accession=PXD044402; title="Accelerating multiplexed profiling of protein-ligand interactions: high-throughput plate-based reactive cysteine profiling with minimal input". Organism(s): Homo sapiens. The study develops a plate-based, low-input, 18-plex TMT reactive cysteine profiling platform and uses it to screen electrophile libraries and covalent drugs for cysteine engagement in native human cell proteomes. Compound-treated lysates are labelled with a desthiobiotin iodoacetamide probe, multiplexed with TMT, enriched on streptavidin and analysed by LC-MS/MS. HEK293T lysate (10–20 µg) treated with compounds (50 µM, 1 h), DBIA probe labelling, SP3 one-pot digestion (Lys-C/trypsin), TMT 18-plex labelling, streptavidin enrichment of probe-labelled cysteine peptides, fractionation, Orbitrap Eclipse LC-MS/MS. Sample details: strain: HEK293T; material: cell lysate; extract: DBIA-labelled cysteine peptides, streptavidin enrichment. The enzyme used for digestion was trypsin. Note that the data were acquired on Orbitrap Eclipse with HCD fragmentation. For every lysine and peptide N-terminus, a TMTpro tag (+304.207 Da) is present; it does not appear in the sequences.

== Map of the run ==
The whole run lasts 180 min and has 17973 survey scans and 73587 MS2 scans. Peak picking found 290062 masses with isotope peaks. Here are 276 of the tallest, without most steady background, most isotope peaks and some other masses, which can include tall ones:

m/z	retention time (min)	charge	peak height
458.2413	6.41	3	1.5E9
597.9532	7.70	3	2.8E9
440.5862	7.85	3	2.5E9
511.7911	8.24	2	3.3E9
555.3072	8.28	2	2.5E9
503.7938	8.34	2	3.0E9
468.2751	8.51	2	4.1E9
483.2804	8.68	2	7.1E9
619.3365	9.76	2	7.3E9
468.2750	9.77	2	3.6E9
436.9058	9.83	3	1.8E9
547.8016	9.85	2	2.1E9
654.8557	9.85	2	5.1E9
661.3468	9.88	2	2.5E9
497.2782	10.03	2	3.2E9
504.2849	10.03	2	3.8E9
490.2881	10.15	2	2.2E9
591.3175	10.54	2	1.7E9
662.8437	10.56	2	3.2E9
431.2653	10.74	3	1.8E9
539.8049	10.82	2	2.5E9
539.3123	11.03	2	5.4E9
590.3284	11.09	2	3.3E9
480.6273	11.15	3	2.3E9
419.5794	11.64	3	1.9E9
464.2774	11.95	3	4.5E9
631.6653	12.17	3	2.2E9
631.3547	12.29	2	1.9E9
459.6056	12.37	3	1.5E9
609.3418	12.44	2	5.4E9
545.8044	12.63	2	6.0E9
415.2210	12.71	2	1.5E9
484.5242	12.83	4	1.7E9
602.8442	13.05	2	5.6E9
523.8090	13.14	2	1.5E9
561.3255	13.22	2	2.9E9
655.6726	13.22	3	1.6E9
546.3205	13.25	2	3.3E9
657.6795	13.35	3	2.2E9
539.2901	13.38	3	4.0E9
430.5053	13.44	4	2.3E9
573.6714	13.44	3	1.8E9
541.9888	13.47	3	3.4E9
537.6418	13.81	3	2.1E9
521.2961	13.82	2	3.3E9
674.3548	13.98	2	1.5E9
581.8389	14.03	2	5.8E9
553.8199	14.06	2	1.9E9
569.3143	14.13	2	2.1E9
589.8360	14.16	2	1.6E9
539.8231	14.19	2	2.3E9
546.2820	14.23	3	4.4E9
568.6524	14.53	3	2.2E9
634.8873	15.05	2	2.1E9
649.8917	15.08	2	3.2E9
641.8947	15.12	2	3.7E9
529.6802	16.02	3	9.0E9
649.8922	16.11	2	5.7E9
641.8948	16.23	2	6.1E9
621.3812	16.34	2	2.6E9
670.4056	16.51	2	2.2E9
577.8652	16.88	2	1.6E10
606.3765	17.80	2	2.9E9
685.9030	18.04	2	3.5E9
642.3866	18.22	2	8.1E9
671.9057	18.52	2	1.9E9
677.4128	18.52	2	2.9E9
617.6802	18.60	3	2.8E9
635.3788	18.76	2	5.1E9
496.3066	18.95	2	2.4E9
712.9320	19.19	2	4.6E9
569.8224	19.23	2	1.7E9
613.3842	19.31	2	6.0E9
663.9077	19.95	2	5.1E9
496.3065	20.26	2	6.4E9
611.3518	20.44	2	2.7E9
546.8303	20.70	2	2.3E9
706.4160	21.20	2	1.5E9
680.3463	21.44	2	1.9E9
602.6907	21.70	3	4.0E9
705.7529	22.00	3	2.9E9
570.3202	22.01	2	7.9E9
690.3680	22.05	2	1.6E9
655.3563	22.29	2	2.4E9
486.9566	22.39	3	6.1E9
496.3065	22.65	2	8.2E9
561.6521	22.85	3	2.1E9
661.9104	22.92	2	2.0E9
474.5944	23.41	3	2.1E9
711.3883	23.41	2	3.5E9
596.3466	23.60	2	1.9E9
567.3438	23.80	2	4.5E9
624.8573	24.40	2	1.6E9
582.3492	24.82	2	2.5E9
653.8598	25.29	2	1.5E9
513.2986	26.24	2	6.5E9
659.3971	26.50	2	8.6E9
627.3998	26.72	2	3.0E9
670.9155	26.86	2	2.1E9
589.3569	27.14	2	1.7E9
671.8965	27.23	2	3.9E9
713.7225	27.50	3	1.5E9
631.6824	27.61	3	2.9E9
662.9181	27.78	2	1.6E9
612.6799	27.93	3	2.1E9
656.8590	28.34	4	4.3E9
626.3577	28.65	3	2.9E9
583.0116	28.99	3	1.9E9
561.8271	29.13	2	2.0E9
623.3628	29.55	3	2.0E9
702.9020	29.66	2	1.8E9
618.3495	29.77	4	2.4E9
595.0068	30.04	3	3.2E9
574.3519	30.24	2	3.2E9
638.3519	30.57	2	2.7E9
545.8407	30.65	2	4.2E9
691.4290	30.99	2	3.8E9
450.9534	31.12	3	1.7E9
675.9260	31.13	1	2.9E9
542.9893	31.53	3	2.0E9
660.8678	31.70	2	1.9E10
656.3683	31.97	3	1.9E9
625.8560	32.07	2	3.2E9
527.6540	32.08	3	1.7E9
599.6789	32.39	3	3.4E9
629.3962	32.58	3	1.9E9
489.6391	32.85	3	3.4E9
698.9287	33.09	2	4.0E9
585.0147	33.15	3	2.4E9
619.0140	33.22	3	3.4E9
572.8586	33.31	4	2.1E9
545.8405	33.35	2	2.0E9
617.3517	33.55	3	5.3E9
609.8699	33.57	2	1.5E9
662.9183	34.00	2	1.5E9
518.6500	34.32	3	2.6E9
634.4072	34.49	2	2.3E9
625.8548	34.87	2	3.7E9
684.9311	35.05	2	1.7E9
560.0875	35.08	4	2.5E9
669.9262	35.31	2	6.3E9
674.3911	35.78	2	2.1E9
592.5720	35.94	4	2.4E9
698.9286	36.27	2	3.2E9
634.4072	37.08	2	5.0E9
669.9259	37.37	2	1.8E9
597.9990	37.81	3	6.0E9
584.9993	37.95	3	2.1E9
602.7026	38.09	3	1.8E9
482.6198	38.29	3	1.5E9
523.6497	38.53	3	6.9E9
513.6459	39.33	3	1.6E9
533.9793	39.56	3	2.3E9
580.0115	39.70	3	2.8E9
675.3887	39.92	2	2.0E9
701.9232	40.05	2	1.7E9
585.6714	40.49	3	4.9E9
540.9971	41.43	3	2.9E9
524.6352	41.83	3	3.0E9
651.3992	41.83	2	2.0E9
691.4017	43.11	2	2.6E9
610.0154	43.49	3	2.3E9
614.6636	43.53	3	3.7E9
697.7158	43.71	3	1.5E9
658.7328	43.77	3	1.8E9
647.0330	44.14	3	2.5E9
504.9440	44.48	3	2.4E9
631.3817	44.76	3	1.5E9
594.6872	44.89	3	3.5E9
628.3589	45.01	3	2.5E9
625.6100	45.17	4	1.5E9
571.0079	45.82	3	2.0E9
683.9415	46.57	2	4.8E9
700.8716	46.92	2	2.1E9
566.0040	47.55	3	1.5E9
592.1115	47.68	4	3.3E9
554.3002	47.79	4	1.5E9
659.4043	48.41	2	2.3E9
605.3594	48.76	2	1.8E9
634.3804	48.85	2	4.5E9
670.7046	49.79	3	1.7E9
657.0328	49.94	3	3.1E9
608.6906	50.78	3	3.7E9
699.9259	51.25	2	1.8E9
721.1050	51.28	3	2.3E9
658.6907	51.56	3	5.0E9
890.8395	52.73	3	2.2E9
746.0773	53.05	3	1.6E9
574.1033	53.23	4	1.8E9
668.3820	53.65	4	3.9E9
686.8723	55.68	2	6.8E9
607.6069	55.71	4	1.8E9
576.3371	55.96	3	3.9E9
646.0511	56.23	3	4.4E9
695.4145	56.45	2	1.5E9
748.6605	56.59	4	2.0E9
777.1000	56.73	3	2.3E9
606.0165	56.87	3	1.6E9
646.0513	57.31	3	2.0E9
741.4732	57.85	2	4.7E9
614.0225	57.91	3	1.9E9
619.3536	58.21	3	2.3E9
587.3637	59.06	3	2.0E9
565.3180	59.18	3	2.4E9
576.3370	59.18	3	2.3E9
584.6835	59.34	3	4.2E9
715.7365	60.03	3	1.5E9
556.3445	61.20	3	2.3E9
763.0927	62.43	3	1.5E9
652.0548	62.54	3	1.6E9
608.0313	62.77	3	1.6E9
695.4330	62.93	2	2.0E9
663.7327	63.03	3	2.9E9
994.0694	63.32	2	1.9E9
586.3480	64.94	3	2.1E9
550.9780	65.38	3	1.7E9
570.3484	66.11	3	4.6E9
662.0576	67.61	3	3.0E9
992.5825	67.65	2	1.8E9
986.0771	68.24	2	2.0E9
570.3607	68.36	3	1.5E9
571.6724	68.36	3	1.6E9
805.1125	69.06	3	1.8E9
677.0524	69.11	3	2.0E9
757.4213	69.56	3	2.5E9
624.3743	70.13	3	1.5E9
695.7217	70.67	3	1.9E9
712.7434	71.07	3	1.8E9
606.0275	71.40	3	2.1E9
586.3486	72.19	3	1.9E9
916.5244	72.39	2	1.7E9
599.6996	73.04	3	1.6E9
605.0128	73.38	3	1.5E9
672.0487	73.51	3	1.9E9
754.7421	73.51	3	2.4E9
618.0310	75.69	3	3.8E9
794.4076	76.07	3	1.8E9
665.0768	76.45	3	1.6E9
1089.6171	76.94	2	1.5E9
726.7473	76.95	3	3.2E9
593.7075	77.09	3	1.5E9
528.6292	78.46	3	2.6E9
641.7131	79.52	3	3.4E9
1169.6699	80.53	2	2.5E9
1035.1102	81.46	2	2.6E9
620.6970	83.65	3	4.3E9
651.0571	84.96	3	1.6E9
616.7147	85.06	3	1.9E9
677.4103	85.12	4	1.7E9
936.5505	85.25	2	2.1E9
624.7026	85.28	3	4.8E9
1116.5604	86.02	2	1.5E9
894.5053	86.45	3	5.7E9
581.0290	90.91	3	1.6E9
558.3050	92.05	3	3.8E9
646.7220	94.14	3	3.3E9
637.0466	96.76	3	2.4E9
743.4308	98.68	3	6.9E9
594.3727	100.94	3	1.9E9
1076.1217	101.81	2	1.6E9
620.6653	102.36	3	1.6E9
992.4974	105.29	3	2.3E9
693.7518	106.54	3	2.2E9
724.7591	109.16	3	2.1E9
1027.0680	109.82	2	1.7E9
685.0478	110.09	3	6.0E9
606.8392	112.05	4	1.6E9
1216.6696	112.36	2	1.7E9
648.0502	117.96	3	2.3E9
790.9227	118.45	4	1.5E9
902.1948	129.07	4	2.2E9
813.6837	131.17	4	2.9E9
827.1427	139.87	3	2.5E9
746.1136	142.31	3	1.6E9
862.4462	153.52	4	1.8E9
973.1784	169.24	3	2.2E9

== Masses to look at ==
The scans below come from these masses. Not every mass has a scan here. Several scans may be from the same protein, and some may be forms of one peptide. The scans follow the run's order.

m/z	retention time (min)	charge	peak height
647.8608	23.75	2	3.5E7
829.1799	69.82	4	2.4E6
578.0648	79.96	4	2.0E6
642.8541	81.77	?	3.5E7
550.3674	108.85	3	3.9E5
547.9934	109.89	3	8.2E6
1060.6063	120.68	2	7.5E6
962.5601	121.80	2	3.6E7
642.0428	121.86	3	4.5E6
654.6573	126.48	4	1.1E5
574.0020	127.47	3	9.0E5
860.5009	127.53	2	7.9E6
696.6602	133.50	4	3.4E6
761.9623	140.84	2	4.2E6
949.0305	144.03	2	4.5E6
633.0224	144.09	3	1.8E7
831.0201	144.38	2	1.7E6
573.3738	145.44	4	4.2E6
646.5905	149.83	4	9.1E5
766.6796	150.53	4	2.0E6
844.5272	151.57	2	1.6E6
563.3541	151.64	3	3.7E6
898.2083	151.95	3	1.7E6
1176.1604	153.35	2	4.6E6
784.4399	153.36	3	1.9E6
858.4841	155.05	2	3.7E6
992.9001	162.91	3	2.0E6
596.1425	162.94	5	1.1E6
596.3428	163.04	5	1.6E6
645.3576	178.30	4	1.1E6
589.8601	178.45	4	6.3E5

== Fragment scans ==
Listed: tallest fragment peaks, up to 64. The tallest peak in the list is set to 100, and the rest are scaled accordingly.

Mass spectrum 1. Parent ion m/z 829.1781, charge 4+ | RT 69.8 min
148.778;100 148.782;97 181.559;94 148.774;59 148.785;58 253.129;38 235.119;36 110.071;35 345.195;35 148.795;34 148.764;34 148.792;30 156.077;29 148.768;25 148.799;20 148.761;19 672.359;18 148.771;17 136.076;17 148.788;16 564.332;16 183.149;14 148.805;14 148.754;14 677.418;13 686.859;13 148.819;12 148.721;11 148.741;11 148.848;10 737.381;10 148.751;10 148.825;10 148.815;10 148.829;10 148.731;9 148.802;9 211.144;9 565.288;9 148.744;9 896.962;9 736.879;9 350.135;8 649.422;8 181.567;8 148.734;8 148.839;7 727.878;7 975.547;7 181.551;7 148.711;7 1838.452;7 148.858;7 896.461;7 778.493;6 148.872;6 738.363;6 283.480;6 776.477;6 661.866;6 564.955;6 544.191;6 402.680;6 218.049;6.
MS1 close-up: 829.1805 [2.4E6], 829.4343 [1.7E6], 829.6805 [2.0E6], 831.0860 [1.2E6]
Hits: unassigned

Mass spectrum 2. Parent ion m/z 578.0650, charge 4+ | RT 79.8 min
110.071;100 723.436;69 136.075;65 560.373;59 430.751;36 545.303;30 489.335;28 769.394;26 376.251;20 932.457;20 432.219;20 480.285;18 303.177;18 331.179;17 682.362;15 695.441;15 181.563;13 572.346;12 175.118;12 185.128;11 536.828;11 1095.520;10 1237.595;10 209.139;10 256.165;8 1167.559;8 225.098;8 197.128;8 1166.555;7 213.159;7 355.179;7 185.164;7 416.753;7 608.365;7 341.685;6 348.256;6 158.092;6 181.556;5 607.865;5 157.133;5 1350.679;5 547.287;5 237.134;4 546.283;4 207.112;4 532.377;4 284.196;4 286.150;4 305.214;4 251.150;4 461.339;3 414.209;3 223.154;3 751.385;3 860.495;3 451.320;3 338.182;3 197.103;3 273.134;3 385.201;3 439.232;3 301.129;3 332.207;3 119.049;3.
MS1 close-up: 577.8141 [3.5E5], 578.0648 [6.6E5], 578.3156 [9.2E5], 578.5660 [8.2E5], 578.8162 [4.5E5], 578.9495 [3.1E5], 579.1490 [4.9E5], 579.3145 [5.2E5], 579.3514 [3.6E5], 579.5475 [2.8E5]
Hits:
  AIAYHVLAAYYSHLEGAR: high
Assignments: immonium H 110.071, immonium Y 136.075, int(IA-CO) 157.133, y1-NH3 158.092, y1 175.118, int(IA) 185.128, int(VL-CO) 185.164, int(SH-CO) 197.103, int(HV-CO) 209.139, int(VL) 213.159, int(HL-CO) 223.154, int(SH) 225.098, int(HV) 237.134, int(HL) 251.150, int(LAA) 256.165, int(YH-CO) 273.134, int(VLA) 284.196, y3-NH3 286.150, int(YH) 301.129, y3 303.177, cleaved tag 305.214, int(SHL) 338.182, y6(2+) 341.685, a1 348.256, b1 376.251, y7(2+) 385.201, y4-H2O 414.209, b5(2+) 430.751, y4 432.219, a2 461.339, b6(2+) 480.285, b2 489.335, a3 532.377, b7(2+) 536.828, y5 545.303, b3 560.373, b8(2+) 572.346, b9(2+) 607.865, b9(2+) 13C 608.365, y6 682.362, a4 695.441, b4 723.436, y7-H2O 751.385, y7 769.394, b5 860.495, y8 932.457, y9 1095.520, y10 1166.555, y10 13C 1167.559, y11 1237.595, y12 1350.679

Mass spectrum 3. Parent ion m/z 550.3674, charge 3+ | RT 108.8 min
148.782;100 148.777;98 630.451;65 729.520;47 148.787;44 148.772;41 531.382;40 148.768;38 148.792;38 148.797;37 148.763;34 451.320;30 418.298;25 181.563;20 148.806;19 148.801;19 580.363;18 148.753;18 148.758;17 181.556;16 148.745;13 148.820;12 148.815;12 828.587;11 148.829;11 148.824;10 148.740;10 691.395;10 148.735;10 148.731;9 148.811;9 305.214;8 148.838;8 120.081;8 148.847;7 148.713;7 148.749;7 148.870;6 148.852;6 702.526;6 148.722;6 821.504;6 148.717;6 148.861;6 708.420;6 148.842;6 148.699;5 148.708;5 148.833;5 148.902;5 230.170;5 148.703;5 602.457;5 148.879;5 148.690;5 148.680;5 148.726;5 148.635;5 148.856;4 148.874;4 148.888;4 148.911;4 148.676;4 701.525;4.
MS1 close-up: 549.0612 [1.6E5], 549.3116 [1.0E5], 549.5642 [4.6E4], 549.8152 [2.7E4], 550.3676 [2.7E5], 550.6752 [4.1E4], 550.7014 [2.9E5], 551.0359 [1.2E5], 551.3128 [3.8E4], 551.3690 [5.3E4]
Hits:
  ILVVVLQEK: high
Assignments: cleaved tag 305.214, b1 418.298, y1 451.320, b2 531.382, y2 580.363, a3 602.457, b3 630.451, y3-NH3 691.395, a4 701.525, y3 708.420, b4 729.520, y4 821.504, b5 828.587

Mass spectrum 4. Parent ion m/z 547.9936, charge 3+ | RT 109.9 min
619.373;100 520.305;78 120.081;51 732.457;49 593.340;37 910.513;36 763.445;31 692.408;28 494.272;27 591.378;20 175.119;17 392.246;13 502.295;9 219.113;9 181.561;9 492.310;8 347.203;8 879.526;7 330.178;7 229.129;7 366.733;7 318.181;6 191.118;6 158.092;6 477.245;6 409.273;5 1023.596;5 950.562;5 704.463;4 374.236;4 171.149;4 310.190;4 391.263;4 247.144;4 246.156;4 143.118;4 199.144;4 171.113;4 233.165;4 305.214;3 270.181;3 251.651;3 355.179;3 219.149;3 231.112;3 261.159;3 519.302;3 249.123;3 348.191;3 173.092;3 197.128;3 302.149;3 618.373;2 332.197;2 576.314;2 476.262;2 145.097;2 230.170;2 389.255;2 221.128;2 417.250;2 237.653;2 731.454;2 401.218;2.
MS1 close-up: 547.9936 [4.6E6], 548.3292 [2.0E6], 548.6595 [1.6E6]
Hits:
  SQVLFAVVFTAR: high
Assignments: immonium F 120.081, int(AV-CO) 143.118, int(TA-CO) 145.097, y1-NH3 158.092, int(AV) 171.113, int(VV-CO) 171.149, int(TA) 173.092, y1 175.119, int(FA-CO) 191.118, int(VV) 199.144, int(FA) 219.113, int(VF-CO) 219.149, int(FT-CO) 221.128, y2-NH3 229.129, int(FT-H2O) 231.112, int(LF-CO) 233.165, y2 246.156, int(VF) 247.144, int(FT) 249.123, int(LF) 261.159, int(AVV) 270.181, cleaved tag 305.214, int(FAV) 318.181, y3-NH3 330.178, int(LFA) 332.197, y3 347.203, int(VFT) 348.191, b1 392.246, int(FAVV) 417.250, y4-H2O 476.262, y4-NH3 477.245, a2 492.310, y4 494.272, b2-H2O 502.295, b2 520.305, y5-NH3 576.314, a3 591.378, y5 593.340, b3 619.373, y6 692.408, a4 704.463, b4 732.457, y7 763.445, b5 879.526, y8 910.513, b6 950.562, y9 1023.596

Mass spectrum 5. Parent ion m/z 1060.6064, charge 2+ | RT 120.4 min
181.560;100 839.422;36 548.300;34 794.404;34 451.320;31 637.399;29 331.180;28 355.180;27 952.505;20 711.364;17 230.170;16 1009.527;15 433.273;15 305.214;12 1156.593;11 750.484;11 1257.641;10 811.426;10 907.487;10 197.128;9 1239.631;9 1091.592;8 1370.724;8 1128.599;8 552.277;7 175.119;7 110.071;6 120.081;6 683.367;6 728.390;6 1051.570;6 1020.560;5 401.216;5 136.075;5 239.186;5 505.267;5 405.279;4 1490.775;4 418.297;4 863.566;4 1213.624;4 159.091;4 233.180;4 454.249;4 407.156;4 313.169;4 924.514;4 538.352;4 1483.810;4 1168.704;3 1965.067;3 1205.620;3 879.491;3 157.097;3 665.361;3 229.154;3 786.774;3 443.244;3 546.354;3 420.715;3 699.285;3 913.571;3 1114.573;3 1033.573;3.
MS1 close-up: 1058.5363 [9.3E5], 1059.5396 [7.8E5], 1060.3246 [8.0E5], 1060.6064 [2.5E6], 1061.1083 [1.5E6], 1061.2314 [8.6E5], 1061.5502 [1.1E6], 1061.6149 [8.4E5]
Hits:
  QDYQLGFTLIWK: high
Assignments: immonium F 120.081, immonium Y 136.075, immonium W 159.091, cleaved tag 305.214, a1 405.279, int(DYQ) 407.156, b1 433.273, y1 451.320, b2 548.300, y2 637.399, a3 683.367, b3 711.364, y3 750.484, a4 811.426, b4 839.422, y4 863.566, a5 924.514, b5 952.505, b6 1009.527, a7 1128.599, b7 1156.593, y7 1168.704, b8-H2O 1239.631, b8 1257.641, b9 1370.724, b10 1483.810

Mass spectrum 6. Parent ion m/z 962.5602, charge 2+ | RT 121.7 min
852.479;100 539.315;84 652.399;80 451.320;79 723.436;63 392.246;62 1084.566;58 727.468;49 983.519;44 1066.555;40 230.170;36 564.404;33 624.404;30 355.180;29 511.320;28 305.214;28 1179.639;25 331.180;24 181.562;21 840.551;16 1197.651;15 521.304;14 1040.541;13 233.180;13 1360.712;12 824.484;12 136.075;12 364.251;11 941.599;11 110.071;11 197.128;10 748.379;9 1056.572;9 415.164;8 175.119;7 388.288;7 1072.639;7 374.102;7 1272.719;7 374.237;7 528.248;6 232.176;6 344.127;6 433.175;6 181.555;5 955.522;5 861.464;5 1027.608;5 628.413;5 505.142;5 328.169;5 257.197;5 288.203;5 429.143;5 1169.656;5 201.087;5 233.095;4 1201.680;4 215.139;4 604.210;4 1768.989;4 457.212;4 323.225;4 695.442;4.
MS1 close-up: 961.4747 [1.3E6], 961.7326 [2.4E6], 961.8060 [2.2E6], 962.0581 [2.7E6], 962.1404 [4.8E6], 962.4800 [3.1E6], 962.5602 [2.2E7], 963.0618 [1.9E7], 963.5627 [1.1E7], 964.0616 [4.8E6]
Hits:
  SFIAEMTIYIK: high
Assignments: immonium Y 136.075, int(TI-H2O) 197.128, int(AE) 201.087, int(TI) 215.139, int(MT) 233.095, cleaved tag 305.214, a1 364.251, b1 392.246, int(AEMT) 433.175, y1 451.320, a2 511.320, b2-H2O 521.304, b2 539.315, y2 564.404, a3 624.404, b3 652.399, a4 695.442, b4 723.436, y3 727.468, a5 824.484, y4 840.551, b5 852.479, y5 941.599, a6 955.522, b6 983.519, a7 1056.572, b7-H2O 1066.555, y6 1072.639, b7 1084.566, a8 1169.656, b8-H2O 1179.639, b8 1197.651, y7 1201.680, y8 1272.719, b9 1360.712

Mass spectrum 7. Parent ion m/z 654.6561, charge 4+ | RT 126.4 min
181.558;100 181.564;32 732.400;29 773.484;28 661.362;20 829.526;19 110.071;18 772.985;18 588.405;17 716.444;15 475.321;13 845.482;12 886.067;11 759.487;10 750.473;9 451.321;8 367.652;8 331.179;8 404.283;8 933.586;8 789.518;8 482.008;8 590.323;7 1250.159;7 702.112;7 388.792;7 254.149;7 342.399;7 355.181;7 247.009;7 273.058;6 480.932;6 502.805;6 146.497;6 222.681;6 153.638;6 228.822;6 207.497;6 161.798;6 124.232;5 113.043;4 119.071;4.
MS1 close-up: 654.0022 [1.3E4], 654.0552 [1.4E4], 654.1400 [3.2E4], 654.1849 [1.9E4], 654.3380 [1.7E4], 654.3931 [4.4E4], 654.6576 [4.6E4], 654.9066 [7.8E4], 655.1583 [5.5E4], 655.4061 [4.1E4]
Hits:
  VALHALTRPPALLLLAAASSGLR: fairly high
Assignments: immonium H 110.071, b1 404.283, b2 475.321, b3 588.405, y6 590.323, y7 661.362, b11(2+) 716.444, y8 732.400, b12(2+) 772.985, b12(2+) 13C 773.484, b13(2+) 829.526, y9 845.482, b14(2+) 886.067

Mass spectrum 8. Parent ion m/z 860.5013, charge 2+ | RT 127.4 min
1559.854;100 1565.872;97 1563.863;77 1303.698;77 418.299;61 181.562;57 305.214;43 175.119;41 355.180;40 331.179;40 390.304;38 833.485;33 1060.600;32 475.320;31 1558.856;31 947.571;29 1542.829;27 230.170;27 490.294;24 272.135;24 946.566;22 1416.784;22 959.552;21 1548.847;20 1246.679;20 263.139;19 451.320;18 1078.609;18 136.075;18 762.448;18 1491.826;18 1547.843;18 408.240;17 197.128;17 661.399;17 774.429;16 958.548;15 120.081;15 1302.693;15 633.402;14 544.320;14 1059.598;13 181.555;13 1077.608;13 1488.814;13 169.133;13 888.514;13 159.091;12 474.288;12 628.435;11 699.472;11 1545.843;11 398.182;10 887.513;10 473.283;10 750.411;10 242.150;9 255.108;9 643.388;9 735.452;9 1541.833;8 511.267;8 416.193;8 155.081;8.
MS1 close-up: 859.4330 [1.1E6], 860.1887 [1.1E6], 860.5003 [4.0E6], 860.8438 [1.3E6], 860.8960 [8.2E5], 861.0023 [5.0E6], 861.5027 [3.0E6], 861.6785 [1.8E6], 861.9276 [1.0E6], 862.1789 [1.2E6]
Hits:
  LGWTALMVAAINR: high
Assignments: immonium W 159.091, y1 175.119, int(VAA) 242.150, y2-NH3 272.135, cleaved tag 305.214, a1 390.304, int(GWTA) 416.193, b1 418.299, y4 473.283, b2 475.320, y5 544.320, a3 633.402, y6 643.388, b3 661.399, b4 762.448, y7 774.429, b5 833.485, y8 887.513, b6 946.566, y9 958.548, y10 1059.598, b7 1077.608, y12 1302.693

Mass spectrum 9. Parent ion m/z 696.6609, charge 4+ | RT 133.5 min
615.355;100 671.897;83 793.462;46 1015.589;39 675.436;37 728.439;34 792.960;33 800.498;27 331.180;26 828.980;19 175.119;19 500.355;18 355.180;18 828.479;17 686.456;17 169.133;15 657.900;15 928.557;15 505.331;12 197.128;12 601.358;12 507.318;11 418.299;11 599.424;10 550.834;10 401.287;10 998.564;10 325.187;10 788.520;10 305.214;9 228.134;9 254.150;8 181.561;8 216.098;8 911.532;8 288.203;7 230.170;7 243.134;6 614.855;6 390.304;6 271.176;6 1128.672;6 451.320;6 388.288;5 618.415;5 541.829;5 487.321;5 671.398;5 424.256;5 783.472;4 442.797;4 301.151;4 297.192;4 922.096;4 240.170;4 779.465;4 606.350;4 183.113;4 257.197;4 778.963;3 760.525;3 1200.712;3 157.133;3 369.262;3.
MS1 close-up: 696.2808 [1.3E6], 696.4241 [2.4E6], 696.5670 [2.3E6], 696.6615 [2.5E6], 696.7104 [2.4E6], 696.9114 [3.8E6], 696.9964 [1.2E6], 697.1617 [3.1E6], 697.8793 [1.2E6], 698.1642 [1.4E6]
Hits:
  KFESEILEAISQNSVVIIR: high
Assignments: y1 175.119, int(SQ) 216.098, int(EI) 243.134, y2-NH3 271.176, y2 288.203, int(NSV) 301.151, cleaved tag 305.214, b1(2+) 369.262, y3 401.287, b2(2+) 442.797, y4 500.355, b3(2+) 507.318, b4-H2O(2+) 541.829, b4(2+) 550.834, y5 599.424, b5-H2O(2+) 606.350, b5(2+) 615.355, b6(2+) 671.897, y6 686.456, b7(2+) 728.439, y7-NH3 783.472, b8(2+) 792.960, b8(2+) 13C 793.462, y7 800.498, b9(2+) 828.479, b9(2+) 13C 828.980, y8-NH3 911.532, y8 928.557, y9-NH3 998.564, y9 1015.589, y10 1128.672

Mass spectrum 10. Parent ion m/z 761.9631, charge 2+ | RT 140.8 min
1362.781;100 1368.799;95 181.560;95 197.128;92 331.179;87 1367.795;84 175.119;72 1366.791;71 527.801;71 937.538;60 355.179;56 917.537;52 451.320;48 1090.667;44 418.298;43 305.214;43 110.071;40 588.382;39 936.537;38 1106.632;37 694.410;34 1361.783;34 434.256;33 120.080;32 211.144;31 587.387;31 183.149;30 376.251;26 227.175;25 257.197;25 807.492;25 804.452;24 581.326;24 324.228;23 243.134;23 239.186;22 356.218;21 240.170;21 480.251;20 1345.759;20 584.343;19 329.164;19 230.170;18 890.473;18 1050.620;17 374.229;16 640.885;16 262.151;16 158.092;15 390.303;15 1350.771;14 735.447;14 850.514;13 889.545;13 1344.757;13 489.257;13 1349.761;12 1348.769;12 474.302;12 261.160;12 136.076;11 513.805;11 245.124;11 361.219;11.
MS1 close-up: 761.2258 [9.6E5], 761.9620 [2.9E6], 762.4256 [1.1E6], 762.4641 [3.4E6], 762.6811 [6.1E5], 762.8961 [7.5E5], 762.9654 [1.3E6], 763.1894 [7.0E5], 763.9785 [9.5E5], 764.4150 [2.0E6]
Hits:
  EFLLELLVSR: high
Assignments: immonium F 120.080, y1-NH3 158.092, y1 175.119, y2-NH3 245.124, y2 262.151, cleaved tag 305.214, y3 361.219, b1 434.256, y4 474.302, b2 581.326, y5 587.387, b3 694.410, b4 807.492, b5 936.537

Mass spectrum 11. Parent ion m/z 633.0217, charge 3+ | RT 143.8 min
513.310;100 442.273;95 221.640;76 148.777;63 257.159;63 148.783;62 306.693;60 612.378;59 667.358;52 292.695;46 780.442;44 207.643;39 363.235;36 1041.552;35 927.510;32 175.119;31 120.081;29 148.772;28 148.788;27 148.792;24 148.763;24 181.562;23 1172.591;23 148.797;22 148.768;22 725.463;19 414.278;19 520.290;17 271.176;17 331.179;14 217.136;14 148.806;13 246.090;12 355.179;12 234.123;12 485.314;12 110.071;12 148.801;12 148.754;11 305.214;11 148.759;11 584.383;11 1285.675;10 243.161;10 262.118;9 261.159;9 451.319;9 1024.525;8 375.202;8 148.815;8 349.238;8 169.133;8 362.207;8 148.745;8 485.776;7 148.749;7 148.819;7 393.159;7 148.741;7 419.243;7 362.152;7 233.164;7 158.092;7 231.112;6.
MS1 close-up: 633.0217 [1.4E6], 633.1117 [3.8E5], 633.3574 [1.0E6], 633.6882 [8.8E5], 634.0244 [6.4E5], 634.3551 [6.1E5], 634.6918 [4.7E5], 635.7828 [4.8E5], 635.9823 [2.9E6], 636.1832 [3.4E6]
Hits:
  HAVLMNFLFTMLR: high
Assignments: immonium H 110.071, immonium F 120.081, y1-NH3 158.092, y1 175.119, b1(2+) 221.640, int(FL-CO) 233.164, int(NF-CO) 234.123, int(MN) 246.090, b2(2+) 257.159, int(FL) 261.159, int(NF) 262.118, y2-NH3 271.176, cleaved tag 305.214, b3(2+) 306.693, int(LFT) 362.207, b4(2+) 363.235, int(NFL) 375.202, int(MNF) 393.159, a1 414.278, y3 419.243, b1 442.273, a2 485.314, b6(2+) 485.776, b2 513.310, y4 520.290, a3 584.383, b3 612.378, y5 667.358, b4 725.463, y6 780.442, y7 927.510, y8-NH3 1024.525, y8 1041.552, y9 1172.591, y10 1285.675

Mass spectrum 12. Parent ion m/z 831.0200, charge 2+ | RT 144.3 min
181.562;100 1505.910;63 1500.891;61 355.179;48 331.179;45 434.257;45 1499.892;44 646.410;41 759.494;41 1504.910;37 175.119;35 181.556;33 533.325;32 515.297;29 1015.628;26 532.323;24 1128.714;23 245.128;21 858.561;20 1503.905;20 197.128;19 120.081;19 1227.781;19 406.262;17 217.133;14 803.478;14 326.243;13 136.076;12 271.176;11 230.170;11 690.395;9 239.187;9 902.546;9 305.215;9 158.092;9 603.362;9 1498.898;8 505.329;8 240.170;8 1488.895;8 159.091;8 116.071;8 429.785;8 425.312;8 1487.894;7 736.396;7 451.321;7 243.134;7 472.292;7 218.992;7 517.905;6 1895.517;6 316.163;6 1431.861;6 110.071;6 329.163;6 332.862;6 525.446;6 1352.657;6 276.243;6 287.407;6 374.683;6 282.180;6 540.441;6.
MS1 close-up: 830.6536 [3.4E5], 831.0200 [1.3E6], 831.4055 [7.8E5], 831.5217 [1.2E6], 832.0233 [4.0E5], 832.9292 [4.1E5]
Hits:
  EVILVLSAPFLR: high
Assignments: immonium F 120.081, y1-NH3 158.092, y1 175.119, y2-NH3 271.176, cleaved tag 305.215, int(APF) 316.163, int(VIL) 326.243, a1 406.262, int(VILV) 425.312, b1 434.257, a2 505.329, y4-NH3 515.297, y4 532.323, b2 533.325, y5 603.362, b3 646.410, y6 690.395, b4 759.494, y7 803.478, b5 858.561, y8 902.546, y9 1015.628, y10 1128.714, y11 1227.781

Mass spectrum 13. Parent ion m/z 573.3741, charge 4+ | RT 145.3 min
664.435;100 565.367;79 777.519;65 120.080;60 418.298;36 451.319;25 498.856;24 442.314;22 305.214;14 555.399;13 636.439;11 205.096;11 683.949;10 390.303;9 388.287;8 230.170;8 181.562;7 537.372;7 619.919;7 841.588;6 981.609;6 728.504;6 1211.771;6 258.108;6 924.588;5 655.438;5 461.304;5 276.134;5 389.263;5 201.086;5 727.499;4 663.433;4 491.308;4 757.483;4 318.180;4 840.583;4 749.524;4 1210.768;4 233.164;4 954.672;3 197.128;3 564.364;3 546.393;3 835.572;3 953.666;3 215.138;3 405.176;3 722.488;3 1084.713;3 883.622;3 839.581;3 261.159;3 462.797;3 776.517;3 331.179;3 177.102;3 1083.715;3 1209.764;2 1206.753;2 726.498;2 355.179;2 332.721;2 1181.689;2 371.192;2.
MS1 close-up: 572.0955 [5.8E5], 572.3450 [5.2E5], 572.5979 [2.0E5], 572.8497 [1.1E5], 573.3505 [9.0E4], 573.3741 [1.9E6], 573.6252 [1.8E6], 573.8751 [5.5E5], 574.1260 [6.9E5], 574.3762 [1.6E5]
Hits:
  LFVLFGAEILKK: high
Assignments: immonium F 120.080, int(FG-CO) 177.102, int(AE) 201.086, int(FG) 205.096, int(LF-CO) 233.164, int(GAE) 258.108, int(LF) 261.159, int(FGA) 276.134, cleaved tag 305.214, int(LFG) 318.180, int(GAEI) 371.192, a1 390.303, int(FGAE) 405.176, b1 418.298, y2(2+) 442.314, y1 451.319, y3(2+) 498.856, a2 537.372, int(LK) 546.393, y4(2+) 555.399, b2 565.367, y5(2+) 619.919, a3 636.439, y6(2+) 655.438, b3 664.435, y7(2+) 683.949, a4 749.524, y8(2+) 757.483, b4 777.519, y2 883.622, b5 924.588, b6 981.609, b8 1181.689

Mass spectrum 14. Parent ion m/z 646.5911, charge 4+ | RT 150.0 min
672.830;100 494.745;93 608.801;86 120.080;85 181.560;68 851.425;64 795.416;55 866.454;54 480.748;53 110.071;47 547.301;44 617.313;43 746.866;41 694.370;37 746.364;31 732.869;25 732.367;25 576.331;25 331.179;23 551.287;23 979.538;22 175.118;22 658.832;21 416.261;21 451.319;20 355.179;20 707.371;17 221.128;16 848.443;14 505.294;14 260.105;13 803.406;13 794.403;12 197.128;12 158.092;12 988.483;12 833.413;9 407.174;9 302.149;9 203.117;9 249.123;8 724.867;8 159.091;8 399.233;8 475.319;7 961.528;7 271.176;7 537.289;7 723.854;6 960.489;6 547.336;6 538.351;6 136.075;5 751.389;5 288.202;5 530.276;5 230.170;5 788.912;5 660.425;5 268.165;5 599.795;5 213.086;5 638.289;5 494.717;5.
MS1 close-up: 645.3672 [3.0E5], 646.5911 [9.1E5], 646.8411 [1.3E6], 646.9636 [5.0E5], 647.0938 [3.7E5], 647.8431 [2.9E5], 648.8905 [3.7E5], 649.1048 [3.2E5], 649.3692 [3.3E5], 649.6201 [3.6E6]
Hits:
  AEAMSGHIDQFLIATFMQLR: high
Assignments: immonium H 110.071, immonium F 120.080, y1-NH3 158.092, y1 175.118, int(TF-CO) 221.128, int(TF) 249.123, int(MQ) 260.105, y2-NH3 271.176, y2 288.202, y3-NH3 399.233, int(FMQ) 407.174, y3 416.261, b7(2+) 494.745, b2 505.294, y4-NH3 530.276, y4 547.301, b8(2+) 551.287, b3 576.331, b9-H2O(2+) 599.795, b9(2+) 608.801, b10(2+) 672.830, y5 694.370, b4 707.371, b11(2+) 746.364, b11(2+) 13C 746.866, b5 794.403, y6 795.416, b6-H2O 833.413, y7-H2O 848.443, b6 851.425, y7 866.454, a7 960.489, y8-H2O 961.528, y8 979.538, b7 988.483

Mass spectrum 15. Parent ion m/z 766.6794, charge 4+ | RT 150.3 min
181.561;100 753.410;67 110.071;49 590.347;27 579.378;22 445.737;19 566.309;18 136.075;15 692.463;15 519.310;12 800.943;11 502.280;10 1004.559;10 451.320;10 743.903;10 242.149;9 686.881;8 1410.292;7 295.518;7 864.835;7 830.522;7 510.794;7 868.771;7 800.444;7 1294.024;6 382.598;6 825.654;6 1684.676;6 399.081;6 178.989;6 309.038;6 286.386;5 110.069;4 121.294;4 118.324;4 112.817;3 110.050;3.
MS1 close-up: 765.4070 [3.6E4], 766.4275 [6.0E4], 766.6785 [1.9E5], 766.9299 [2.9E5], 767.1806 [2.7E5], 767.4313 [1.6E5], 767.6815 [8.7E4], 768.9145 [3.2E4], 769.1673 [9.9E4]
Hits:
  VDAYHLQLQNLLYEVMHLQK: high
Assignments: immonium H 110.071, immonium Y 136.075, int(LQ) 242.149, b5(2+) 445.737, y1 451.320, b6(2+) 502.280, b2 519.310, b7(2+) 566.309, y2 579.378, b3 590.347, b9(2+) 686.881, y3 692.463, b10(2+) 743.903, b4 753.410, b11(2+) 800.444, b11(2+) 13C 800.943

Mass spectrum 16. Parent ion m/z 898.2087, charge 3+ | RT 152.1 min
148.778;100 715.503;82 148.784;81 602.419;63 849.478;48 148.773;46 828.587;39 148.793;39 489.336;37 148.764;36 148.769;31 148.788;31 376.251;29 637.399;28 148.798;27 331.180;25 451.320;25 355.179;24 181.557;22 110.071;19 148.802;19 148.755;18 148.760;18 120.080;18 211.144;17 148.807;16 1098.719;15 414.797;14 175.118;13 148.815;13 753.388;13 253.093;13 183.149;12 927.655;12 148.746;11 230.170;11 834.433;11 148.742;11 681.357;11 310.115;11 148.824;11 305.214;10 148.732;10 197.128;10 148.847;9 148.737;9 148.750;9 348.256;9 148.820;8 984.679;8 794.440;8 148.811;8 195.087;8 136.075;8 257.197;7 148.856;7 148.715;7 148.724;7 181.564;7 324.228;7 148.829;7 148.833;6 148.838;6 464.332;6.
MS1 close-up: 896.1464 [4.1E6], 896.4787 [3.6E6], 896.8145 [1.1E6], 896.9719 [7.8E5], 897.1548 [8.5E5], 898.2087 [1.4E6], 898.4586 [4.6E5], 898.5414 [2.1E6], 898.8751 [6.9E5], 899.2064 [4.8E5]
Hits:
  ALLIIVGNPLLLGHDPDWK: high
Assignments: immonium H 110.071, cleaved tag 305.214, int(GHD) 310.115, int(PLL) 324.228, a1 348.256, b1 376.251, y1 451.320, b2 489.336, b3 602.419, y2 637.399, b4 715.503, b5 828.587, y4 849.478, b6 927.655, b7 984.679, b8 1098.719

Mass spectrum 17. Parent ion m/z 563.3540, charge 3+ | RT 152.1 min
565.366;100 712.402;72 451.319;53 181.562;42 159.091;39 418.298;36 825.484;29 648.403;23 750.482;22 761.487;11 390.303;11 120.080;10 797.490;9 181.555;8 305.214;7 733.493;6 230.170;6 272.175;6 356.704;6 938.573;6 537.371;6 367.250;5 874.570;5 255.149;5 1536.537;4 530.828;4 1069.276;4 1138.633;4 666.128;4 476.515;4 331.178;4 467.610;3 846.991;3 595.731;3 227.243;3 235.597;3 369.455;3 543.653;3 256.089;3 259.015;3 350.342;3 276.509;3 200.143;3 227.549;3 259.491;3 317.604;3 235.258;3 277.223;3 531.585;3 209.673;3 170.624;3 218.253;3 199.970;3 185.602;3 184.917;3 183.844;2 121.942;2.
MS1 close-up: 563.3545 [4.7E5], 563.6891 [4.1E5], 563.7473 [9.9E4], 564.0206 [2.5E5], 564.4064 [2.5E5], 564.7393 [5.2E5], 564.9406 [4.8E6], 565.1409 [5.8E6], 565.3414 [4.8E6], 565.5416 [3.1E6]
Hits:
  LFM(ox)ILWLK: high
Assignments: immonium F 120.080, immonium W 159.091, cleaved tag 305.214, a1 390.303, b1 418.298, y1 451.319, a2 537.371, b2 565.366, b3-CH4SO 648.403, b3 712.402, y3 750.482, b4-CH4SO 761.487, a4 797.490, b4 825.484, b5-CH4SO 874.570, b5 938.573

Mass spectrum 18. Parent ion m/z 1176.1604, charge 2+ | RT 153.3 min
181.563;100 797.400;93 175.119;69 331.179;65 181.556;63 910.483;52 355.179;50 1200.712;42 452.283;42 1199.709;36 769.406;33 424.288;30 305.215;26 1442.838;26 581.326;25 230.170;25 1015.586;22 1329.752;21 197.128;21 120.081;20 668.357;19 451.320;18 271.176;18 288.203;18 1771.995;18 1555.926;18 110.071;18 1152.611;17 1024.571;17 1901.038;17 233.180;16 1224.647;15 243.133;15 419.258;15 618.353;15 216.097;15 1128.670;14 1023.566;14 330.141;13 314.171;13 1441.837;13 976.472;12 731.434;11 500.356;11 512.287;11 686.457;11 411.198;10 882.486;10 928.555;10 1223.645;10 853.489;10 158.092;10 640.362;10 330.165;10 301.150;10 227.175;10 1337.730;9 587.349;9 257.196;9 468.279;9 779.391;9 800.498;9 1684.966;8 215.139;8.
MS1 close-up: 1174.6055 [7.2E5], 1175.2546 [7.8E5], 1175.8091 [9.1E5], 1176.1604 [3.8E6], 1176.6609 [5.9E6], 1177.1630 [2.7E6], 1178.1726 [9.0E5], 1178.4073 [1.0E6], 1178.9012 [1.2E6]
Compared with scan 9, this peptide measures about 432.31 Da lighter. Shared peaks include scan 9's y1, y2, y4, y6, y7, y8, y9 and y10.
Hits:
  FESEILEAISQNSVVIIR: high
Assignments: immonium F 120.081, y1-NH3 158.092, y1 175.119, int(EI-CO) 215.139, int(SQ) 216.097, int(IL) 227.175, int(EI) 243.133, y2-NH3 271.176, y2 288.203, int(NSV) 301.150, cleaved tag 305.215, int(LEA) 314.171, int(SQN) 330.141, int(SEI) 330.165, a1 424.288, b1 452.283, y4 500.356, b2 581.326, a3 640.362, b3 668.357, y6 686.457, a4 769.406, b4-H2O 779.391, b4 797.400, y7 800.498, a5 882.486, b5 910.483, y8 928.555, y9 1015.586, b6 1023.566, b6 13C 1024.571, y10 1128.670, b7 1152.611, y11 1199.709, y11 13C 1200.712, b8 1223.645, y13 1441.837

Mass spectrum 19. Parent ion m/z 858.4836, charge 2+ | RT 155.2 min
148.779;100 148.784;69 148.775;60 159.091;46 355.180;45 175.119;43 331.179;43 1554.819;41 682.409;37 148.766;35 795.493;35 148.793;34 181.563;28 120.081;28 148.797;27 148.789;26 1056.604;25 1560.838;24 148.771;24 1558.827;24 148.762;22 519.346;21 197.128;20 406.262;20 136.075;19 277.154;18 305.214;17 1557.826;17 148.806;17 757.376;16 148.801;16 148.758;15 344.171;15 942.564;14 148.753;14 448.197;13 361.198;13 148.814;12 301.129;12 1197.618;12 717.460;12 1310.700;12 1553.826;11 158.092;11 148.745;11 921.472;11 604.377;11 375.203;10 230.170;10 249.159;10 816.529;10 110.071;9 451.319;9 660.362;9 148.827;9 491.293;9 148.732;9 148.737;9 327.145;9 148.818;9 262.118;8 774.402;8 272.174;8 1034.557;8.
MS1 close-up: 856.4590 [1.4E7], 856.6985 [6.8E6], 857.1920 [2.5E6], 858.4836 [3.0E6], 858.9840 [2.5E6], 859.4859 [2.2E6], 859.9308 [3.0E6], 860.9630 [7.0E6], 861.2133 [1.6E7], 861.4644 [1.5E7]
Hits:
  TLYLFNWIWR: high
Assignments: immonium F 120.081, immonium Y 136.075, y1-NH3 158.092, immonium W 159.091, y1 175.119, cleaved tag 305.214, y2-NH3 344.171, y2 361.198, int(LFN) 375.203, b1 406.262, int(FNW) 448.197, b2 519.346, y4 660.362, b3 682.409, y5-NH3 757.376, y5 774.402, b4 795.493, y6 921.472, b5 942.564, y7 1034.557, b6 1056.604, y8 1197.618, y9 1310.700

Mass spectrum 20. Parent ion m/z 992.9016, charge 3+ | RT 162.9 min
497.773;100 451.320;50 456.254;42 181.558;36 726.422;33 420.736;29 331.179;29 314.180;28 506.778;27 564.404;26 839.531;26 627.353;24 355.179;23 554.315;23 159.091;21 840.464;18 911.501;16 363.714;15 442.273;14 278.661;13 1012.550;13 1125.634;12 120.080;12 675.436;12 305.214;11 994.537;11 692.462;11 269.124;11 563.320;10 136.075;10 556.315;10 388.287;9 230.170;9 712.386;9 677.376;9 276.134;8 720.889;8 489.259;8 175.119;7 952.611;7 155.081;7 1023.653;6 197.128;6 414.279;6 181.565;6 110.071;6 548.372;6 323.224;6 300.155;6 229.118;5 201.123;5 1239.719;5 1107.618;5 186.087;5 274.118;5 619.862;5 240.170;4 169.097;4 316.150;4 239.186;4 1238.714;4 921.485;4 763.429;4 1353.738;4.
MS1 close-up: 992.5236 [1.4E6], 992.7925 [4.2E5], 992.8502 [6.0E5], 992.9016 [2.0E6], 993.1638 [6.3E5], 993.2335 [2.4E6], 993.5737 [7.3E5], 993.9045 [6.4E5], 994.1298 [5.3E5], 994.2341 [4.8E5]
Hits:
  HNAVNATLIDSWVDIAIFQLK: high
Assignments: immonium H 110.071, immonium F 120.080, immonium W 159.091, int(NA) 186.087, int(ID-CO) 201.123, int(ID) 229.118, int(SW) 274.118, int(FQ) 276.134, b2(2+) 278.661, int(DIA) 300.155, cleaved tag 305.214, b3(2+) 314.180, int(IDS) 316.150, b4(2+) 363.714, a1 414.279, b5(2+) 420.736, b1 442.273, y1 451.320, b6(2+) 456.254, b7-H2O(2+) 497.773, b7(2+) 506.778, b8-H2O(2+) 554.315, b2 556.315, b8(2+) 563.320, y2 564.404, b9(2+) 619.862, b3 627.353, y3-NH3 675.436, b10(2+) 677.376, y3 692.462, b11(2+) 720.889, b4 726.422, y4 839.531, b5 840.464, b6 911.501, y5 952.611, b7-H2O 994.537, b7 1012.550, y6 1023.653, b8-H2O 1107.618, b8 1125.634, b9 1238.714, b9 13C 1239.719, b10 1353.738

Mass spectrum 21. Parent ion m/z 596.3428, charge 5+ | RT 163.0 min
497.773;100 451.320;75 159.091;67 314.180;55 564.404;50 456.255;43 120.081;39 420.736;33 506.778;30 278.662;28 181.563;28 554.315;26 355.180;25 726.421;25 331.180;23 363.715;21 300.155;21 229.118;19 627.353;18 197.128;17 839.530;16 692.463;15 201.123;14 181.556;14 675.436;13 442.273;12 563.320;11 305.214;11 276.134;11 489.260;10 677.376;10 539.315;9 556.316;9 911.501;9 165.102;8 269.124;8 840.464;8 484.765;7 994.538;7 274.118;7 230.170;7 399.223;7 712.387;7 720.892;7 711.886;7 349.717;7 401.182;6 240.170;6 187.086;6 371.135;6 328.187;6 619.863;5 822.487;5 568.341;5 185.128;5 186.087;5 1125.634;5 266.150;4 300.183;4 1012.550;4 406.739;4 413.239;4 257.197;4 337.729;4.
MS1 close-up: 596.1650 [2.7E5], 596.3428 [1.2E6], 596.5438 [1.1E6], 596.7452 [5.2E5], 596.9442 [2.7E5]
Hits:
  HNAVNATLIDSWVDIAIFQLK as its M+1 isotope: high
Assignments: immonium F 120.081, immonium W 159.091, int(IA) 185.128, int(NA) 186.087, int(ID-CO) 201.123, int(ID) 229.118, int(SW) 274.118, int(FQ) 276.134, b2(2+) 278.662, int(DIA) 300.155, cleaved tag 305.214, b3(2+) 314.180, int(VDI) 328.187, b4(2+) 363.715, int(VDIA) 399.223, int(WVD) 401.182, int(DIAI) 413.239, b5(2+) 420.736, b1 442.273, y1 451.320, b6(2+) 456.255, b7-H2O(2+) 497.773, b7(2+) 506.778, b8-H2O(2+) 554.315, b2 556.316, b8(2+) 563.320, y2 564.404, b9(2+) 619.863, b3 627.353, y3-NH3 675.436, b10(2+) 677.376, y3 692.463, b11-H2O(2+) 711.886, b11-H2O(2+) 13C 712.387, b11(2+) 720.892, b4 726.421, y4 839.530, b5 840.464, b6 911.501, b7-H2O 994.538, b7 1012.550, b8 1125.634

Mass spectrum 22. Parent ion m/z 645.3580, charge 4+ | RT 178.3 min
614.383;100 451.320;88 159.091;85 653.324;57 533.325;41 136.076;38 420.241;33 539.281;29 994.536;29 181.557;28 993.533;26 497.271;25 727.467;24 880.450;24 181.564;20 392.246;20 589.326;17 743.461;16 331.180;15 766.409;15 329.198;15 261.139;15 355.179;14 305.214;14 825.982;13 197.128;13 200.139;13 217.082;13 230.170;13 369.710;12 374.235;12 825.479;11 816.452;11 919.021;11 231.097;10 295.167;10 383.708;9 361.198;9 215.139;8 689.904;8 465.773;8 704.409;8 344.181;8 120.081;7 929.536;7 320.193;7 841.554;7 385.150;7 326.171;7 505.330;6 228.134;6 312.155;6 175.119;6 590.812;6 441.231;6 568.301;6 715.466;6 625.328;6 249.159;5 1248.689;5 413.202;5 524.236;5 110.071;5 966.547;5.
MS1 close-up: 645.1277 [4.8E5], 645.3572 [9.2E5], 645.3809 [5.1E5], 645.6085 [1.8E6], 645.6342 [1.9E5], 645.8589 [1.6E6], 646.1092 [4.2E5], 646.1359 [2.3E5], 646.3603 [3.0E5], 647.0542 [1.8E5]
Hits:
  SM(ox)NINLWSEITELLYK: high
Assignments: immonium Y 136.076, immonium W 159.091, int(IT-H2O) 197.128, int(NI-CO) 200.139, int(IT) 215.139, int(SE) 217.082, int(NI) 228.134, int(TE) 231.097, cleaved tag 305.214, int(EIT-H2O) 326.171, int(EIT) 344.181, b1 392.246, y1 451.320, b2 539.281, b3-CH4SO 589.326, y2 614.383, a3 625.328, b3 653.324, y3 727.467, b4 766.409, b5-CH4SO 816.452, b5 880.450, b6-CH4SO 929.536, b6 993.533, b6 13C 994.536

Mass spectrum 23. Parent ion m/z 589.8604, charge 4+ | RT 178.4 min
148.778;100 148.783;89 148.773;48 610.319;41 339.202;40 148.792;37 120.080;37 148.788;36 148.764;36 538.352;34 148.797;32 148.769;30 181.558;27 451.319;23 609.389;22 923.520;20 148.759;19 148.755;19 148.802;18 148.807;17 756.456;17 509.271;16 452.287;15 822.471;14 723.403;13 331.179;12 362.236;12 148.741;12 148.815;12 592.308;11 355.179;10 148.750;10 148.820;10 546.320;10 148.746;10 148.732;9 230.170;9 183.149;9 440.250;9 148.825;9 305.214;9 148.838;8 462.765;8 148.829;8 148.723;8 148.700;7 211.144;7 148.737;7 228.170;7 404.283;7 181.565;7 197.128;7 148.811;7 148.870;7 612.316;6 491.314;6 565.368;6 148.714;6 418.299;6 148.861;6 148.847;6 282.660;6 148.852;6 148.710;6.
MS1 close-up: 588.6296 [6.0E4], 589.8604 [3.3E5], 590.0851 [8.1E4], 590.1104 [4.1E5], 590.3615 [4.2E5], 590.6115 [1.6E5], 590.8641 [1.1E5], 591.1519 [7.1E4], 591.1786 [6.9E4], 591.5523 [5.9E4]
Hits:
  GM(ox)TLVTPLQLLLFASK: high
Assignments: immonium F 120.080, cleaved tag 305.214, int(PLQ) 339.202, b1 362.236, int(TPLQ) 440.250, y1 451.319, int(PLQL) 452.287, b2 509.271, y2 538.352, b3-CH4SO 546.320, int(PLQLL) 565.368, b3-H2O 592.308, y3 609.389, b3 610.319, b4 723.403, y4 756.456, b5 822.471, b6 923.520

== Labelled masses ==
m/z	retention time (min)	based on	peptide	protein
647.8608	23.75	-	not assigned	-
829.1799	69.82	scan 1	not assigned	-
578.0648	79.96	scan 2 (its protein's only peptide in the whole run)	AIAYHVLAAYYSHLEGAR	URB1 (rests on one peptide)
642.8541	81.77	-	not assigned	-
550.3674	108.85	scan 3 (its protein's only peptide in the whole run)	ILVVVLQEK	BCAS3 (rests on one peptide)
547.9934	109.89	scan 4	SQVLFAVVFTAR	KDELR1
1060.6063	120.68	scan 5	QDYQLGFTLIWK	AIMP2
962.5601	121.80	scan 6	SFIAEMTIYIK	DHX9
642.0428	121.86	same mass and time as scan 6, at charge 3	SFIAEMTIYIK	DHX9
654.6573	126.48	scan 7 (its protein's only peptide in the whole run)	VALHALTRPPALLLLAAASSGLR	NAT14 (rests on one peptide)
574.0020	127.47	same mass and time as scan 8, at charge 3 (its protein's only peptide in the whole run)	LGWTALMVAAINR	CLPB (rests on one peptide)
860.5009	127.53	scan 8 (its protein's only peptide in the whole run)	LGWTALMVAAINR	CLPB (rests on one peptide)
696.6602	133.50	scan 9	KFESEILEAISQNSVVIIR	DHX9
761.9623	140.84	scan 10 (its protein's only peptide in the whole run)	EFLLELLVSR	AQR (rests on one peptide)
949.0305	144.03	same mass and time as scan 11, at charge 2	HAVLMNFLFTMLR	COPG1
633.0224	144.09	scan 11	HAVLMNFLFTMLR	COPG1
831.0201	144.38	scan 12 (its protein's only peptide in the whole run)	EVILVLSAPFLR	TBC1D4 (rests on one peptide)
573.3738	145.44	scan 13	LFVLFGAEILKK	TALDO1
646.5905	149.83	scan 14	AEAMSGHIDQFLIATFMQLR	CKAP5
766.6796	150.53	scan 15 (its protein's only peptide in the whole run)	VDAYHLQLQNLLYEVMHLQK	THOC5 (rests on one peptide)
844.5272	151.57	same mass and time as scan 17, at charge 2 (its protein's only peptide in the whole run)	LFM(ox)ILWLK	CLIC4 (or a close relative) (rests on one peptide)
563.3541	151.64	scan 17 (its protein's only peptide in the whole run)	LFM(ox)ILWLK	CLIC4 (or a close relative) (rests on one peptide)
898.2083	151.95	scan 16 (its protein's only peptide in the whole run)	ALLIIVGNPLLLGHDPDWK	MOV10 (rests on one peptide)
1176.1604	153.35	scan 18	FESEILEAISQNSVVIIR	DHX9
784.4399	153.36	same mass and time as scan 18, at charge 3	FESEILEAISQNSVVIIR	DHX9
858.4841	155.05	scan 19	TLYLFNWIWR	KDELR1
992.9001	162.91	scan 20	HNAVNATLIDSWVDIAIFQLK	AIMP2
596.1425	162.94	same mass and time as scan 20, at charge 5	HNAVNATLIDSWVDIAIFQLK	AIMP2
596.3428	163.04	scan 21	HNAVNATLIDSWVDIAIFQLK as its M+1 isotope	AIMP2
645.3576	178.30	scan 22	SM(ox)NINLWSEITELLYK	LRPPRC
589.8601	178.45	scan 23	GM(ox)TLVTPLQLLLFASK	DHX9

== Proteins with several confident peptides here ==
- Scans 4 and 19: 2 peptides of ER lumen protein-retaining receptor 1 (KDELR1, P24390). These scans cover residues 36-47 and 160-169 of its 212 residues.
- Scans 5, 20 and 21: 2 peptides of Aminoacyl tRNA synthase complex-interacting multifunctional protein 2 (AIMP2, Q13155). These scans cover residues 179-190 and 225-245 of its 320 residues.
- Scans 6, 9, 18 and 23: 4 peptides of ATP-dependent RNA helicase A (DHX9, Q08211). These scans cover residues 210-220, 392-410 and 1058-1073 of its 1270 residues.